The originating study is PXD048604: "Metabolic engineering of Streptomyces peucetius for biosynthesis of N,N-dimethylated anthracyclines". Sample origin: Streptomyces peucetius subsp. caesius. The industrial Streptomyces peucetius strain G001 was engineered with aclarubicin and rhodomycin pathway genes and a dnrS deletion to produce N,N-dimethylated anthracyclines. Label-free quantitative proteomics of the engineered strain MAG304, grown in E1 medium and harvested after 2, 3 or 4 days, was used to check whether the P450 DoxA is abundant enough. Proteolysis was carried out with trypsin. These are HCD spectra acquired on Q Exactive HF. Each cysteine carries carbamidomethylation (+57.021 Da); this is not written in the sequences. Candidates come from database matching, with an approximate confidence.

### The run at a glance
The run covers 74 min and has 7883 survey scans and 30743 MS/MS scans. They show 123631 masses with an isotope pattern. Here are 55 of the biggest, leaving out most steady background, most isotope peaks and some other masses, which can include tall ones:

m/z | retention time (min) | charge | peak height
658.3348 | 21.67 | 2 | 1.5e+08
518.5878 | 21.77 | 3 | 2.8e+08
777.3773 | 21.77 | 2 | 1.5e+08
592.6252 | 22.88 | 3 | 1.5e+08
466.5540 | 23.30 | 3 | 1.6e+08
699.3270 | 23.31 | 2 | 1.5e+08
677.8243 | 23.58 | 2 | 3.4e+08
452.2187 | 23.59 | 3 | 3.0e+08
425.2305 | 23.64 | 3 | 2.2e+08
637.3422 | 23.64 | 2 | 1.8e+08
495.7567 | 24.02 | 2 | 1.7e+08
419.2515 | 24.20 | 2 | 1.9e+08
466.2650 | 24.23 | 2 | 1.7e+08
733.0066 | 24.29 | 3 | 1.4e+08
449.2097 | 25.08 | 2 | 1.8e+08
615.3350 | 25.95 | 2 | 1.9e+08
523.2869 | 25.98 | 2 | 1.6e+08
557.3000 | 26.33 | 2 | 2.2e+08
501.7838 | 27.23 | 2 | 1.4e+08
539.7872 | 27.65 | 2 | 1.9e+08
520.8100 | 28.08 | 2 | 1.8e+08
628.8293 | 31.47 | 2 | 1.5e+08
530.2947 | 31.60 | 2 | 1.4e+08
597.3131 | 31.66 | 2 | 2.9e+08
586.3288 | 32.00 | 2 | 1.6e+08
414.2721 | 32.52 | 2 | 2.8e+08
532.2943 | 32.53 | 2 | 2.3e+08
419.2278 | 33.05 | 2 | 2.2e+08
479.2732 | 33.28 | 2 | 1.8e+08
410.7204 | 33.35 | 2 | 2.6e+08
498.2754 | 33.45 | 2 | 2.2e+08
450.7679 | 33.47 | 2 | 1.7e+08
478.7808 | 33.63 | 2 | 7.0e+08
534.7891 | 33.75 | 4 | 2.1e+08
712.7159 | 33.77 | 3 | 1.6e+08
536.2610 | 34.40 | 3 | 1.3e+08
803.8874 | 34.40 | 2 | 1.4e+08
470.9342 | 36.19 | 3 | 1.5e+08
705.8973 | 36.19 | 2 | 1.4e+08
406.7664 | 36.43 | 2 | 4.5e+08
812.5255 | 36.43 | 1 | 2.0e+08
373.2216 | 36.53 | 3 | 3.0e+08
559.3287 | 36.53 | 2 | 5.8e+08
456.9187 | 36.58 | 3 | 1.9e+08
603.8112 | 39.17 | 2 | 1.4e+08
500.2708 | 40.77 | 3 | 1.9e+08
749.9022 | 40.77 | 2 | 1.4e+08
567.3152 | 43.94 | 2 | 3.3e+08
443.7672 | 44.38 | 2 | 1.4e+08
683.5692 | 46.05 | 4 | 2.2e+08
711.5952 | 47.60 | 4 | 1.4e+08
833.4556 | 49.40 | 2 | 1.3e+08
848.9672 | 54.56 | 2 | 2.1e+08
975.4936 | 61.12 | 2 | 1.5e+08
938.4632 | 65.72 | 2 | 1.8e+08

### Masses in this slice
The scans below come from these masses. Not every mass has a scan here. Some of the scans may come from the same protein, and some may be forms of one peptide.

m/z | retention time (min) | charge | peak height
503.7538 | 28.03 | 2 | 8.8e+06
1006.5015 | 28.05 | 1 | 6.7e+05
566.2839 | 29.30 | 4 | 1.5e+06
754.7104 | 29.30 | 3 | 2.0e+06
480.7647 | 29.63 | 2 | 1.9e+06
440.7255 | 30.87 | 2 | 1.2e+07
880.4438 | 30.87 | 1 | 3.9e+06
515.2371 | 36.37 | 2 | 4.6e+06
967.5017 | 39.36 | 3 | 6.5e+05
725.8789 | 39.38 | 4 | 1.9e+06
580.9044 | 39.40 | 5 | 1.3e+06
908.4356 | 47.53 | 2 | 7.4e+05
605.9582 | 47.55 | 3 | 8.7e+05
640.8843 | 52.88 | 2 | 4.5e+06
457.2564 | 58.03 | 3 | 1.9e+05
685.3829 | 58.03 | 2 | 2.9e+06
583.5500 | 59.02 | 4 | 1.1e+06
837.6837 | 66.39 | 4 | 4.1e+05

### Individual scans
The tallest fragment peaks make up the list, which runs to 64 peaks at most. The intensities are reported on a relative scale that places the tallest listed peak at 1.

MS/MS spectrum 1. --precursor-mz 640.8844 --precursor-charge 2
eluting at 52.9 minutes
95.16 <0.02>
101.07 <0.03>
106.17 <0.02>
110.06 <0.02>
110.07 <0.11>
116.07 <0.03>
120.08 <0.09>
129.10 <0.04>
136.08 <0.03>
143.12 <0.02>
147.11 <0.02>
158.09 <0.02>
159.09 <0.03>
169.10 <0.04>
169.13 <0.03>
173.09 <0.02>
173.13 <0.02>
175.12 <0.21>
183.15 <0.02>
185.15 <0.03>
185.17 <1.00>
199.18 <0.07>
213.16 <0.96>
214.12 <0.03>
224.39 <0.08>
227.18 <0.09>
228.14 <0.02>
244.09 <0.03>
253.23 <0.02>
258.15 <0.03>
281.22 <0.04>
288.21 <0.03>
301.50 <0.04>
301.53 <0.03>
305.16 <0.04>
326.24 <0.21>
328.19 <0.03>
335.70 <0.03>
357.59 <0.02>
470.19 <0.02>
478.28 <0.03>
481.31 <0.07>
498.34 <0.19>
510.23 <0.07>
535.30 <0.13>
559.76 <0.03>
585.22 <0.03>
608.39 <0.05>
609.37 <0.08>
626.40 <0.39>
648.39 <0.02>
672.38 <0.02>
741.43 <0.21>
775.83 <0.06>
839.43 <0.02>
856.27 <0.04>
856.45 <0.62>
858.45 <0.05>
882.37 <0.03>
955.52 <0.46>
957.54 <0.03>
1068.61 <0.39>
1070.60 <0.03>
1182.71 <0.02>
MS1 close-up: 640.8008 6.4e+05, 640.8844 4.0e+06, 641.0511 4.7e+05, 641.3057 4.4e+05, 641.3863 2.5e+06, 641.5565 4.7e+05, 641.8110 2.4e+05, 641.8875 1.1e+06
Best candidate: VLLVDDQPLLR
Estimated probability: 99%
Assigned peaks:
ion	m/z
y1+	175.12
y2+	288.21
y4+	498.34
y5+	626.40
y6+	741.43
y7+	856.45
y8+	955.52
y9+	1068.61
b2+	213.16
b3+	326.24
y1-NH3+	158.09
y4-NH3+	481.31
y5-NH3+	609.37
y7-NH3+	839.43
a2+	185.17
int LL-CO	199.18
int LL	227.18
int DQ	244.09
int LVD	328.19
Imm-Q	101.07

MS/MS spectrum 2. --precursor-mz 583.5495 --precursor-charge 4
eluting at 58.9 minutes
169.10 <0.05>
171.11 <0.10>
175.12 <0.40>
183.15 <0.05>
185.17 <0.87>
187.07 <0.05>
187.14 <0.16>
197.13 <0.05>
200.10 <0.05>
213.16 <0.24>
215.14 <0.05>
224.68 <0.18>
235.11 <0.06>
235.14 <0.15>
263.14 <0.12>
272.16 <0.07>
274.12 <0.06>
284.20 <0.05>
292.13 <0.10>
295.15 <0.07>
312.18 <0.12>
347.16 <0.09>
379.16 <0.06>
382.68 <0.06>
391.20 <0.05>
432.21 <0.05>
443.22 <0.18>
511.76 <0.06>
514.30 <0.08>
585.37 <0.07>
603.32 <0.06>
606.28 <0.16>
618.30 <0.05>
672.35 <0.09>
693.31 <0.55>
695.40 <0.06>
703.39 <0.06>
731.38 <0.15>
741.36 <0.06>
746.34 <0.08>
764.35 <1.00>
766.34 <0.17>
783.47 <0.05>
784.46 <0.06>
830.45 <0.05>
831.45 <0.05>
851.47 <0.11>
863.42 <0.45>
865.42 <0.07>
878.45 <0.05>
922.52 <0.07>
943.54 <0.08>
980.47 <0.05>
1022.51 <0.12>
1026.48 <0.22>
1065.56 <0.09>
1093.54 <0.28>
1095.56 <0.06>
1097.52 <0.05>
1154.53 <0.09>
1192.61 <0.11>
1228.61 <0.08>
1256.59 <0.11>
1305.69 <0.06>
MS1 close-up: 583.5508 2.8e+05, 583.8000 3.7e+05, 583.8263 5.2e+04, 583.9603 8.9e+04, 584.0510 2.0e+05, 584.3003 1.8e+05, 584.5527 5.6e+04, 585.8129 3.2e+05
Best candidate: IVLDRFAQFSGAYVASYMHR
Estimated probability: 99%
Assigned peaks:
ion	m/z
y1+	175.12
y2+	312.18
y3+	443.22
y4+	606.28
y5+	693.31
y5++	347.16
y6+	764.35
y6++	382.68
y7+	863.42
y7++	432.21
y8+	1026.48
y9+	1097.52
y10+	1154.53
b2+	213.16
b8+	943.54
b12+	1305.69
y2-NH3+	295.15
y6-H2O+	746.34
a2+	185.17
int VA	171.11
int AQ	200.10
int FS	235.11
int YV-CO	235.14
int YV	263.14
int FSG-H2O	274.12
int FSG	292.13
int SGAY	379.16
int GAYV	391.20

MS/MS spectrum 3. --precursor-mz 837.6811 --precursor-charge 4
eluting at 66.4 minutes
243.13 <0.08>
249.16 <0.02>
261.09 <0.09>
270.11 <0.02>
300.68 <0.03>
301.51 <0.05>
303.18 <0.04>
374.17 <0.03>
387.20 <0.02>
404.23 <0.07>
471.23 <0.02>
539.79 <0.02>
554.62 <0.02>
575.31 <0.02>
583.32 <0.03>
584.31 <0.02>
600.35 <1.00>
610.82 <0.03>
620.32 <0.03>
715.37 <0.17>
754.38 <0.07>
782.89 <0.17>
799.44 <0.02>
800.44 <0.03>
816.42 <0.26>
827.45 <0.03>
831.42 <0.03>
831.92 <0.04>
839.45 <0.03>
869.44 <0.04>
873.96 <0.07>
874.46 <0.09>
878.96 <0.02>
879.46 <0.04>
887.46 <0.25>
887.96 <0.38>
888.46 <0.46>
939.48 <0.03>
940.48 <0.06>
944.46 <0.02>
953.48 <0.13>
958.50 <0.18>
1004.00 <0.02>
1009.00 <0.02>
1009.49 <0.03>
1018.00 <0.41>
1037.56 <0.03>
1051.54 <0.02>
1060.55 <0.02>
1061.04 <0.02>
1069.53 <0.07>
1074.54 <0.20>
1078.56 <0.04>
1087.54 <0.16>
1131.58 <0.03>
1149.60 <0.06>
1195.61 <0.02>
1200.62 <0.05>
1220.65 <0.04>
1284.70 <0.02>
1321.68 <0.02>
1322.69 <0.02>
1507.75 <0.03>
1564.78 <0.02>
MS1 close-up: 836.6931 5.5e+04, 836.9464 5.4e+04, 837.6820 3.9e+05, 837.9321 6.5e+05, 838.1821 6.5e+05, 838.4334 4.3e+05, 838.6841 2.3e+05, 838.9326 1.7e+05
Best candidate: LVTEIRDNHAATGEGPLMELIEAATDPVTGAR
Estimated probability: 99%
Assigned peaks:
ion	m/z
y3+	303.18
y4+	404.23
y6+	600.35
y6++	300.68
y7+	715.37
y8+	816.42
y9+	887.46
y10+	958.50
y11+	1087.54
y12+	1200.62
b9+	1078.56
b9++	539.79
b10+	1149.60
b10++	575.31
b11+	1220.65
b11++	610.82
b12+	1321.68
b14+	1507.75
b14++	754.38
b15+	1564.78
b15++	782.89
b16++	831.42
b16+++	554.62
b17++	887.96
b18++	953.48
b19++	1018.00
b20++	1074.54
b22++	1195.61
y4-NH3+	387.20
y6-NH3+	583.32
y9-H2O+	869.44
y10-H2O+	940.48
y11-H2O+	1069.53
b9-H2O+	1060.55
b10-H2O+	1131.58
b17-H2O++	878.96
b19-H2O++	1009.00
b19-NH3++	1009.49
int EI	243.13
int ME	261.09
int LME	374.17
int PLMEL	584.31
b16++ isotope	831.92
b17-H2O++ isotope	879.46
b17++ isotope	888.46
b12+ isotope	1322.69

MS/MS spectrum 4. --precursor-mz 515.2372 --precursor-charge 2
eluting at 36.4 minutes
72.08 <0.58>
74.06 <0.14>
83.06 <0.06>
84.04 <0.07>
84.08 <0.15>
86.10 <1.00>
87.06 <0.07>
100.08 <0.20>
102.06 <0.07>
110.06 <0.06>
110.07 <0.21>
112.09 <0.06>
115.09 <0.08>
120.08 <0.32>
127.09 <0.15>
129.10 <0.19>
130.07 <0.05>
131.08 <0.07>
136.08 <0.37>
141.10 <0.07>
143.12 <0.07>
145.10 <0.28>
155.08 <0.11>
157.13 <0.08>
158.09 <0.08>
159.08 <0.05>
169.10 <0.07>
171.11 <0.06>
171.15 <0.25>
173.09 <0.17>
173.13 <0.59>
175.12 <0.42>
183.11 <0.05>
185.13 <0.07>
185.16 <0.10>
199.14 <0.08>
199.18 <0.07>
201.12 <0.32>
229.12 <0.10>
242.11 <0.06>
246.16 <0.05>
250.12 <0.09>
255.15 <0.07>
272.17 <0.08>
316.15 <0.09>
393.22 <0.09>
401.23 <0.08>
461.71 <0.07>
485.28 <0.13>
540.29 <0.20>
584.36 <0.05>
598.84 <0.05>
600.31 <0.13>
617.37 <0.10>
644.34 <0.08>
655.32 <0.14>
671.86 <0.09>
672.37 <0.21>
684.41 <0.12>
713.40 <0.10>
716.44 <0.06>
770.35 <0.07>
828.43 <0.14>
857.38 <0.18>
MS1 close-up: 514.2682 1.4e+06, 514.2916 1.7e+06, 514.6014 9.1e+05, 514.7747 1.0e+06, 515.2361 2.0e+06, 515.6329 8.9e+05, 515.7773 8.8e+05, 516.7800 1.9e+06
Best candidate: ATSDDFFAR
Estimated probability: 99%
Assigned peaks:
ion	m/z
y1+	175.12
y2+	246.16
y3+	393.22
y4+	540.29
y5+	655.32
y6+	770.35
y7+	857.38
b2+	173.09
y1-NH3+	158.09
b2-H2O+	155.08
b3-H2O+	242.11
a2+	145.10
Imm-T	74.06
Imm-R-NH3	112.09
Imm-F	120.08

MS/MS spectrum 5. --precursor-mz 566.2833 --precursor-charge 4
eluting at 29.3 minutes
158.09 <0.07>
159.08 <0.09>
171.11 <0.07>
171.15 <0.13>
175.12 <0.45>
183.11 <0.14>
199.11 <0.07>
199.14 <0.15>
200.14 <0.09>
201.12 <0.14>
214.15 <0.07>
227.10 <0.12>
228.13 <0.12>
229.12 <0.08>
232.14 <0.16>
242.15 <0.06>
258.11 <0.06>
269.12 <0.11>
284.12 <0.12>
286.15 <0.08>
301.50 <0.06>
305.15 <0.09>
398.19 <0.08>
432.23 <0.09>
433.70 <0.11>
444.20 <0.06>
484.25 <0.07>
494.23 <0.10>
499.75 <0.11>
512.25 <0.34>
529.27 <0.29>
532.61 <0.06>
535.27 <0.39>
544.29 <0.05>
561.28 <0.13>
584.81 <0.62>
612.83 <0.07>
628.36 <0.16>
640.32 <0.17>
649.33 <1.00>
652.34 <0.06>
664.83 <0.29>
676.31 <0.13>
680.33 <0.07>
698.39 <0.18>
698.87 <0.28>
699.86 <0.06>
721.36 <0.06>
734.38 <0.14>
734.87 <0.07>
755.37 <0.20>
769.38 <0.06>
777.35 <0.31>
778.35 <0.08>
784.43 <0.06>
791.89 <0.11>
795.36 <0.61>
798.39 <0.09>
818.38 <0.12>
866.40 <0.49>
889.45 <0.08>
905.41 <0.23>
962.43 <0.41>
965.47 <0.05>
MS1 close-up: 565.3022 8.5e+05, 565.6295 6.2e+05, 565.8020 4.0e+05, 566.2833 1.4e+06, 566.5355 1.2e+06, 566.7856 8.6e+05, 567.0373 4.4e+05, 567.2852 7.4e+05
Best candidate: ERPEPADAVEVASRPEPQER
Estimated probability: 99%
Assigned peaks:
ion	m/z
y1+	175.12
y4+	529.27
y6+	755.37
y8++	499.75
y9++	535.27
y10++	584.81
y11++	649.33
y12++	698.87
y13++	734.38
y14++	791.89
b2+	286.15
b4+	512.25
b5++	305.15
b6+	680.33
b7+	795.36
b7++	398.19
b8+	866.40
b8++	433.70
b9+	965.47
y1-NH3+	158.09
y11-H2O++	640.32
b2-NH3+	269.12
b4-H2O+	494.23
b7-H2O+	777.35
a4+	484.25
a6+	652.34
int AS	159.08
int AV	171.11
int PE-CO	199.11
int VE-CO	201.12
int PE	227.10
int VE	229.12
int QE	258.11
int PAD	284.12

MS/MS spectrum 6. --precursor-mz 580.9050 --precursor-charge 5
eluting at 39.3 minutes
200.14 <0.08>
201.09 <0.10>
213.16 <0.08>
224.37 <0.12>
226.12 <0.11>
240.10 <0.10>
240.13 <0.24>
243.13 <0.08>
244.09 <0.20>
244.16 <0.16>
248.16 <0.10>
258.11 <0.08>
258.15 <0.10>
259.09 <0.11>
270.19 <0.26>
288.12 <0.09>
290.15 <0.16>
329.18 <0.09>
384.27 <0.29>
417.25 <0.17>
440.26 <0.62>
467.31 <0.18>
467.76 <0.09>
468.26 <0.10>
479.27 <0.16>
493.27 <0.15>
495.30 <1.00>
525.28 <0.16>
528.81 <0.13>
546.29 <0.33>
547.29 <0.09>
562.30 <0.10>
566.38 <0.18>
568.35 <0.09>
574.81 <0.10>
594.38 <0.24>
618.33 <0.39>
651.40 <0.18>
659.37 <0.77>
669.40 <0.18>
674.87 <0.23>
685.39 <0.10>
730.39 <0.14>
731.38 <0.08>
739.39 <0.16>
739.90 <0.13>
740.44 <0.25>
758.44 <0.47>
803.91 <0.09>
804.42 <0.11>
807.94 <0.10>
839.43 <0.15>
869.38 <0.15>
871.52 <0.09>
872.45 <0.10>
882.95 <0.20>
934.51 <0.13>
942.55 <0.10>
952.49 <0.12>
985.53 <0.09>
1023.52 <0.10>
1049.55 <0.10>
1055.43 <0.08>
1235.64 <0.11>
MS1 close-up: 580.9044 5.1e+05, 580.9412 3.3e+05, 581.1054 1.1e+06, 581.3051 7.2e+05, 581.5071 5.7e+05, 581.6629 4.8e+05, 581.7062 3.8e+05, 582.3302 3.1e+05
Best candidate: RLPQVGEGDALSAEEISVDGHATKPPAR
Estimated probability: 99%
Assigned peaks:
ion	m/z
y4+	440.26
y5+	568.35
y6+	669.40
y7+	740.44
y9+	934.51
y9++	467.76
y10+	1049.55
y10++	525.28
y11++	574.81
y12+	1235.64
y12++	618.33
y13++	674.87
y14++	739.39
y14+++	493.27
y15++	803.91
y16++	839.43
y17++	882.95
b2+	270.19
b4+	495.30
b4++	248.16
b5+	594.38
b6+	651.40
b9+	952.49
b10+	1023.52
y14-H2O++	730.39
a4+	467.31
a5+	566.38
int AE	201.09
int PQ	226.12
int EI	243.13
int GEG	244.09
int EE	259.09
int SAE	288.12

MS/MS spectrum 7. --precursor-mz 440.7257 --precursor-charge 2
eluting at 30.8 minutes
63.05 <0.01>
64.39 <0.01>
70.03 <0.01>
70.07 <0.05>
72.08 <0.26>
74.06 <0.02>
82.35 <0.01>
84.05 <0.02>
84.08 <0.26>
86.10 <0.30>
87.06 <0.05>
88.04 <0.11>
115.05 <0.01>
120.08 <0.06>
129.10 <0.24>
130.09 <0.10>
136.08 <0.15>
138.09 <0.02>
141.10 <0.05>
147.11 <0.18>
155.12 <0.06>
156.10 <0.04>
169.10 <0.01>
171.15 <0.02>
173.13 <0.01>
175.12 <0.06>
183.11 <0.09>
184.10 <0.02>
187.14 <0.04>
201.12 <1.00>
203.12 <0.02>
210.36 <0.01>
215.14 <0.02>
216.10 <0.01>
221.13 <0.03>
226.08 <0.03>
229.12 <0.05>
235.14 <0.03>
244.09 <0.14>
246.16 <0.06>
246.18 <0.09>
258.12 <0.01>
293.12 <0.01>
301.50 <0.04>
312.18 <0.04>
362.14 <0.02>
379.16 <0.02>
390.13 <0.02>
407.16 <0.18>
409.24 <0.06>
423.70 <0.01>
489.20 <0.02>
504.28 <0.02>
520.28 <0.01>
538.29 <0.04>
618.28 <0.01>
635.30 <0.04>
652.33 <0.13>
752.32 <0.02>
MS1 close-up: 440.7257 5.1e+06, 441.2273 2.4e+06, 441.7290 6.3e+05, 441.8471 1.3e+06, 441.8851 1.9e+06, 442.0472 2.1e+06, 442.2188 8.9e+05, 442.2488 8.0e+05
Best candidate: DLNEYVK
Estimated probability: 99%
Assigned peaks:
ion	m/z
y1+	147.11
y2+	246.18
y3+	409.24
y4+	538.29
y5+	652.33
b2+	229.12
y1-H2O+	129.10
y1-NH3+	130.09
y4-H2O+	520.28
y5-NH3+	635.30
a1+	88.04
a2+	201.12
int NE-CO	216.10
int NE-H2O	226.08
int NE	244.09
int EY	293.12
int NEY	407.16
Imm-V	72.08
Imm-E-H2O	84.05
Imm-K-NH3	84.08
Imm-L/I	86.10
Imm-N	87.06
Imm-Y	136.08

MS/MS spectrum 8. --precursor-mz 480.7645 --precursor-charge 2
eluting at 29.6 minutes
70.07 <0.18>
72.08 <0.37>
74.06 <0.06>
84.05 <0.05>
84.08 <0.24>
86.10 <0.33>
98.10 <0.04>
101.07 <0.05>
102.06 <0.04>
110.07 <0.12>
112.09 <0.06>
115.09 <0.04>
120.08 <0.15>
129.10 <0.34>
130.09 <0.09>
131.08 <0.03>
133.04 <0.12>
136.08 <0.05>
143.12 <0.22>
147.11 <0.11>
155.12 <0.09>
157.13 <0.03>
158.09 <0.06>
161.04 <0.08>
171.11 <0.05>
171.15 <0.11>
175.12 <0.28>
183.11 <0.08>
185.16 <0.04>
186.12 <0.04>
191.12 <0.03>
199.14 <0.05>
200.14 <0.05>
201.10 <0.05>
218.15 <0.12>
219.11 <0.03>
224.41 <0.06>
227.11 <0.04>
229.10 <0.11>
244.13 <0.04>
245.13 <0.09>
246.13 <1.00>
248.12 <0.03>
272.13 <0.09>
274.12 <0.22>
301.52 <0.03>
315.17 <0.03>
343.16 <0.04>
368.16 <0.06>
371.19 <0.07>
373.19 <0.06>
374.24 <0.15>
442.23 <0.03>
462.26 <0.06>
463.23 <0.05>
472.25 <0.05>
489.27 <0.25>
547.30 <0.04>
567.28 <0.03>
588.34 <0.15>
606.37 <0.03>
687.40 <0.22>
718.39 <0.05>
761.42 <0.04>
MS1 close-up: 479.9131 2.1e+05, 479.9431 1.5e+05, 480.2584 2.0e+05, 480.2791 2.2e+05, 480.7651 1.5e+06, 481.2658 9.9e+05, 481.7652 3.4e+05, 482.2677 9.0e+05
Best candidate: CIVVN[Deamidated]GVAK
Estimated probability: 99%
Assigned peaks:
ion	m/z
y1+	147.11
y2+	218.15
y4+	374.24
y5+	489.27
y6+	588.34
y7+	687.40
b2+	274.12
b3+	373.19
y1-H2O+	129.10
y1-NH3+	130.09
y2-H2O+	200.14
a1+	133.04
a2+	246.13
precursor-NH3++	472.25
int VA-CO	143.12
int VA	171.11
int VV-CO	171.15
int VV	199.14
int VN[Deamidated]G	272.13
int N[Deamidated]GVA	343.16
int VVN[Deamidated]G	371.19
Imm-V	72.08
Imm-K-NH3	84.08
Imm-L/I	86.10

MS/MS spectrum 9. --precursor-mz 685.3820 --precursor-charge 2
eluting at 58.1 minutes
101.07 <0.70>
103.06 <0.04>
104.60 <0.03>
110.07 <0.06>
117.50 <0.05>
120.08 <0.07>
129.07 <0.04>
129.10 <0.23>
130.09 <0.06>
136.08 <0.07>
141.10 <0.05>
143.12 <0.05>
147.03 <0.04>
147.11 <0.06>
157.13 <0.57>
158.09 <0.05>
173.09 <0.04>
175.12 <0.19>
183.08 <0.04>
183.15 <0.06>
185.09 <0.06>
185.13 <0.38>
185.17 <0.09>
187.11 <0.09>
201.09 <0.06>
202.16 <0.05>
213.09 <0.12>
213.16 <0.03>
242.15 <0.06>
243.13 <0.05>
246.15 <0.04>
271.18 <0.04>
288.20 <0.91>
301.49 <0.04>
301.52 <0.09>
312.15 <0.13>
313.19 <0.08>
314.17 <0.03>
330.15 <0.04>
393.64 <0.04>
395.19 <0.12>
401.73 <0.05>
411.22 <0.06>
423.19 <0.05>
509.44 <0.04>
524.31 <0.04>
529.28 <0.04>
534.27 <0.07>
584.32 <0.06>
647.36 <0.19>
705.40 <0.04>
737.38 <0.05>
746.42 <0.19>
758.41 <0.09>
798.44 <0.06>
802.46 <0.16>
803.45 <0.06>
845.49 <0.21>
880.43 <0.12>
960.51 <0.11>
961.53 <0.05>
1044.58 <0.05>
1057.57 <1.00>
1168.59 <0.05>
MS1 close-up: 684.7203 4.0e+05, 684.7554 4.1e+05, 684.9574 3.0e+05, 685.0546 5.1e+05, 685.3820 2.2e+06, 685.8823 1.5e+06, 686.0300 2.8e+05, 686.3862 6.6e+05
Best candidate: ALQPDVVLMDIR
Estimated probability: 99%
Assigned peaks:
ion	m/z
y1+	175.12
y2+	288.20
y4+	534.27
y5+	647.36
y6+	746.42
y7+	845.49
y8+	960.51
y9+	1057.57
y9++	529.28
b2+	185.13
b3+	313.19
y1-NH3+	158.09
y2-NH3+	271.18
y10-NH3+	1168.59
y10-H2O++	584.32
b7-H2O+	705.40
a2+	157.13
int PD-CO	185.09
int VL-CO	185.17
int PD	213.09
int VL	213.16
int LQ	242.15
int PDV	312.15
int DVV	314.17
int PDVV	411.22
int PDVVL	524.31
Imm-Q	101.07

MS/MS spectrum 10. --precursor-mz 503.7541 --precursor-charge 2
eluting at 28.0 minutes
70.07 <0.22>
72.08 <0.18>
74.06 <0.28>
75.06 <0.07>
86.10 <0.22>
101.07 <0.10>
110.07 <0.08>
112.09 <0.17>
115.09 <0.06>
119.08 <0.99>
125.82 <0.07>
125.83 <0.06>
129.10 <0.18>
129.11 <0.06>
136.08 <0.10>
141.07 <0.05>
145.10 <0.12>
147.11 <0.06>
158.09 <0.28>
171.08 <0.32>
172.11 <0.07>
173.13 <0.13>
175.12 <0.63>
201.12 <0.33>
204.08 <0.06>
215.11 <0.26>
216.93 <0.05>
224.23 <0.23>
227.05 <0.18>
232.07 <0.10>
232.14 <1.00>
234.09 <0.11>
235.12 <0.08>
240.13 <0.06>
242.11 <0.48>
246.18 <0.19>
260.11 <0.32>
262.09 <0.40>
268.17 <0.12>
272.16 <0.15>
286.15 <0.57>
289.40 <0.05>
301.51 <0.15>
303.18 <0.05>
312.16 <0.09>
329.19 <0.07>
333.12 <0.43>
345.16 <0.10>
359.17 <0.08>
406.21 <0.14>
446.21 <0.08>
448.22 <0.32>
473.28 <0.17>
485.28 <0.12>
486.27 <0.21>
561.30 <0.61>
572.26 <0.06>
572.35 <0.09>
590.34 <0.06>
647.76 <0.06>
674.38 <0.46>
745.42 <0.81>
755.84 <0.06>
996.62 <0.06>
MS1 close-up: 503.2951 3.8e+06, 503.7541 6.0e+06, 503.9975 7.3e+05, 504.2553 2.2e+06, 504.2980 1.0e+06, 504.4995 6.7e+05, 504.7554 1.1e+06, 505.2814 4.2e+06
Best candidate: TCALITDGR
Estimated probability: 99%
Assigned peaks:
ion	m/z
y1+	175.12
y2+	232.14
y4+	448.22
y5+	561.30
y6+	674.38
y7+	745.42
b2+	262.09
b3+	333.12
b4+	446.21
y1-NH3+	158.09
y2-NH3+	215.11
y6-NH3++	329.19
a1+	74.06
a2+	234.09
int CA-CO	204.08
int CA	232.07
int CAL	345.16
Imm-L/I	86.10
Imm-R-NH3	112.09
Imm-R	129.11

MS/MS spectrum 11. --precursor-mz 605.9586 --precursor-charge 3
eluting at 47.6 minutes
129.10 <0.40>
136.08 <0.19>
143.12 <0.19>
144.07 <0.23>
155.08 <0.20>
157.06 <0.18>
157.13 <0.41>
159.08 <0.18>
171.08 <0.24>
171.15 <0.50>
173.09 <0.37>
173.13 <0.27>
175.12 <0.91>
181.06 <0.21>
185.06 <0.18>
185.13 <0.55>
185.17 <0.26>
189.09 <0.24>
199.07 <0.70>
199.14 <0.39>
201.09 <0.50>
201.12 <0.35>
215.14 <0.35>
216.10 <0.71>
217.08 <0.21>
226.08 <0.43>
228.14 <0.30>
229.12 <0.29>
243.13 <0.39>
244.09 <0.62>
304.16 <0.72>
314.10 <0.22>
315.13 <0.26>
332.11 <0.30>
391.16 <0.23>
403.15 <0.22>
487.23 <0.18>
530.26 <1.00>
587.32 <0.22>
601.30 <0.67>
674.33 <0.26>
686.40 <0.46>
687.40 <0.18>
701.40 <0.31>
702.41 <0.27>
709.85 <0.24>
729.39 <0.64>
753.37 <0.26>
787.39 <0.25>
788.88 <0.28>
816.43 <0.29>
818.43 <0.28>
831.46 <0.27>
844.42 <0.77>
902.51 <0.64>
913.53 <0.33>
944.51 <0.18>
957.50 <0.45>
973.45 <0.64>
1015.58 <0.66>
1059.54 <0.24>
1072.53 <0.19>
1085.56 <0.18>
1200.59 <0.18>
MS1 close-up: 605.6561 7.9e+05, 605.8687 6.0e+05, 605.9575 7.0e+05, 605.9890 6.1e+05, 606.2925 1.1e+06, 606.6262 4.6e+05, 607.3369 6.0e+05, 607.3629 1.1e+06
Best candidate: DTDAVELVADTSHGMVR
Estimated probability: 90%
Assigned peaks:
ion	m/z
y1+	175.12
y7+	787.39
y9+	973.45
y9++	487.23
y10+	1072.53
b2+	217.08
b3+	332.11
b4+	403.15
b2-H2O+	199.07
b3-H2O+	314.10
a2+	189.09

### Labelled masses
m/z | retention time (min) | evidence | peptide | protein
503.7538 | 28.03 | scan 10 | TCALITDGR | -
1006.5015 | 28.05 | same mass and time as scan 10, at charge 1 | TCALITDGR | -
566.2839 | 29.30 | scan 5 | ERPEPADAVEVASRPEPQER | -
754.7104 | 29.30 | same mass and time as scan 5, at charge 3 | ERPEPADAVEVASRPEPQER | -
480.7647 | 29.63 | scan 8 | CIVVN[Deamidated]GVAK | -
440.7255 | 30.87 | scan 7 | DLNEYVK | -
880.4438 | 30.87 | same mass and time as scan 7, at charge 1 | DLNEYVK | -
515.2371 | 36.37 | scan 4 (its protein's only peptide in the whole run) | ATSDDFFAR | Class I SAM-dependent methyltransferase (A0ABY6I8K3) (rests on one peptide)
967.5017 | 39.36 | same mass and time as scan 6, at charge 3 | RLPQVGEGDALSAEEISVDGHATKPPAR | -
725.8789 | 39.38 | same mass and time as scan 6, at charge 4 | RLPQVGEGDALSAEEISVDGHATKPPAR | -
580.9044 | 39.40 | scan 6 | RLPQVGEGDALSAEEISVDGHATKPPAR | -
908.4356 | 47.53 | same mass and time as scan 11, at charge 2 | DTDAVELVADTSHGMVR | -
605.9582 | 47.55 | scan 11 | DTDAVELVADTSHGMVR | -
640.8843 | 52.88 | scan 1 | VLLVDDQPLLR | Response regulator transcription factor (A0ABY6I2M4)
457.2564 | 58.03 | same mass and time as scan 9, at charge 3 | ALQPDVVLMDIR | Response regulator transcription factor (A0ABY6I2M4)
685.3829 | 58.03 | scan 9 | ALQPDVVLMDIR | Response regulator transcription factor (A0ABY6I2M4)
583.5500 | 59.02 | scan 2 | IVLDRFAQFSGAYVASYMHR | -
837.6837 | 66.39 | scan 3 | LVTEIRDNHAATGEGPLMELIEAATDPVTGAR | -

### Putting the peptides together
- Scans 1 and 9: 2 peptides of Response regulator transcription factor (OGH68_06920, A0ABY6I2M4). These scans cover residues 5-15 and 46-57 of its 223 residues.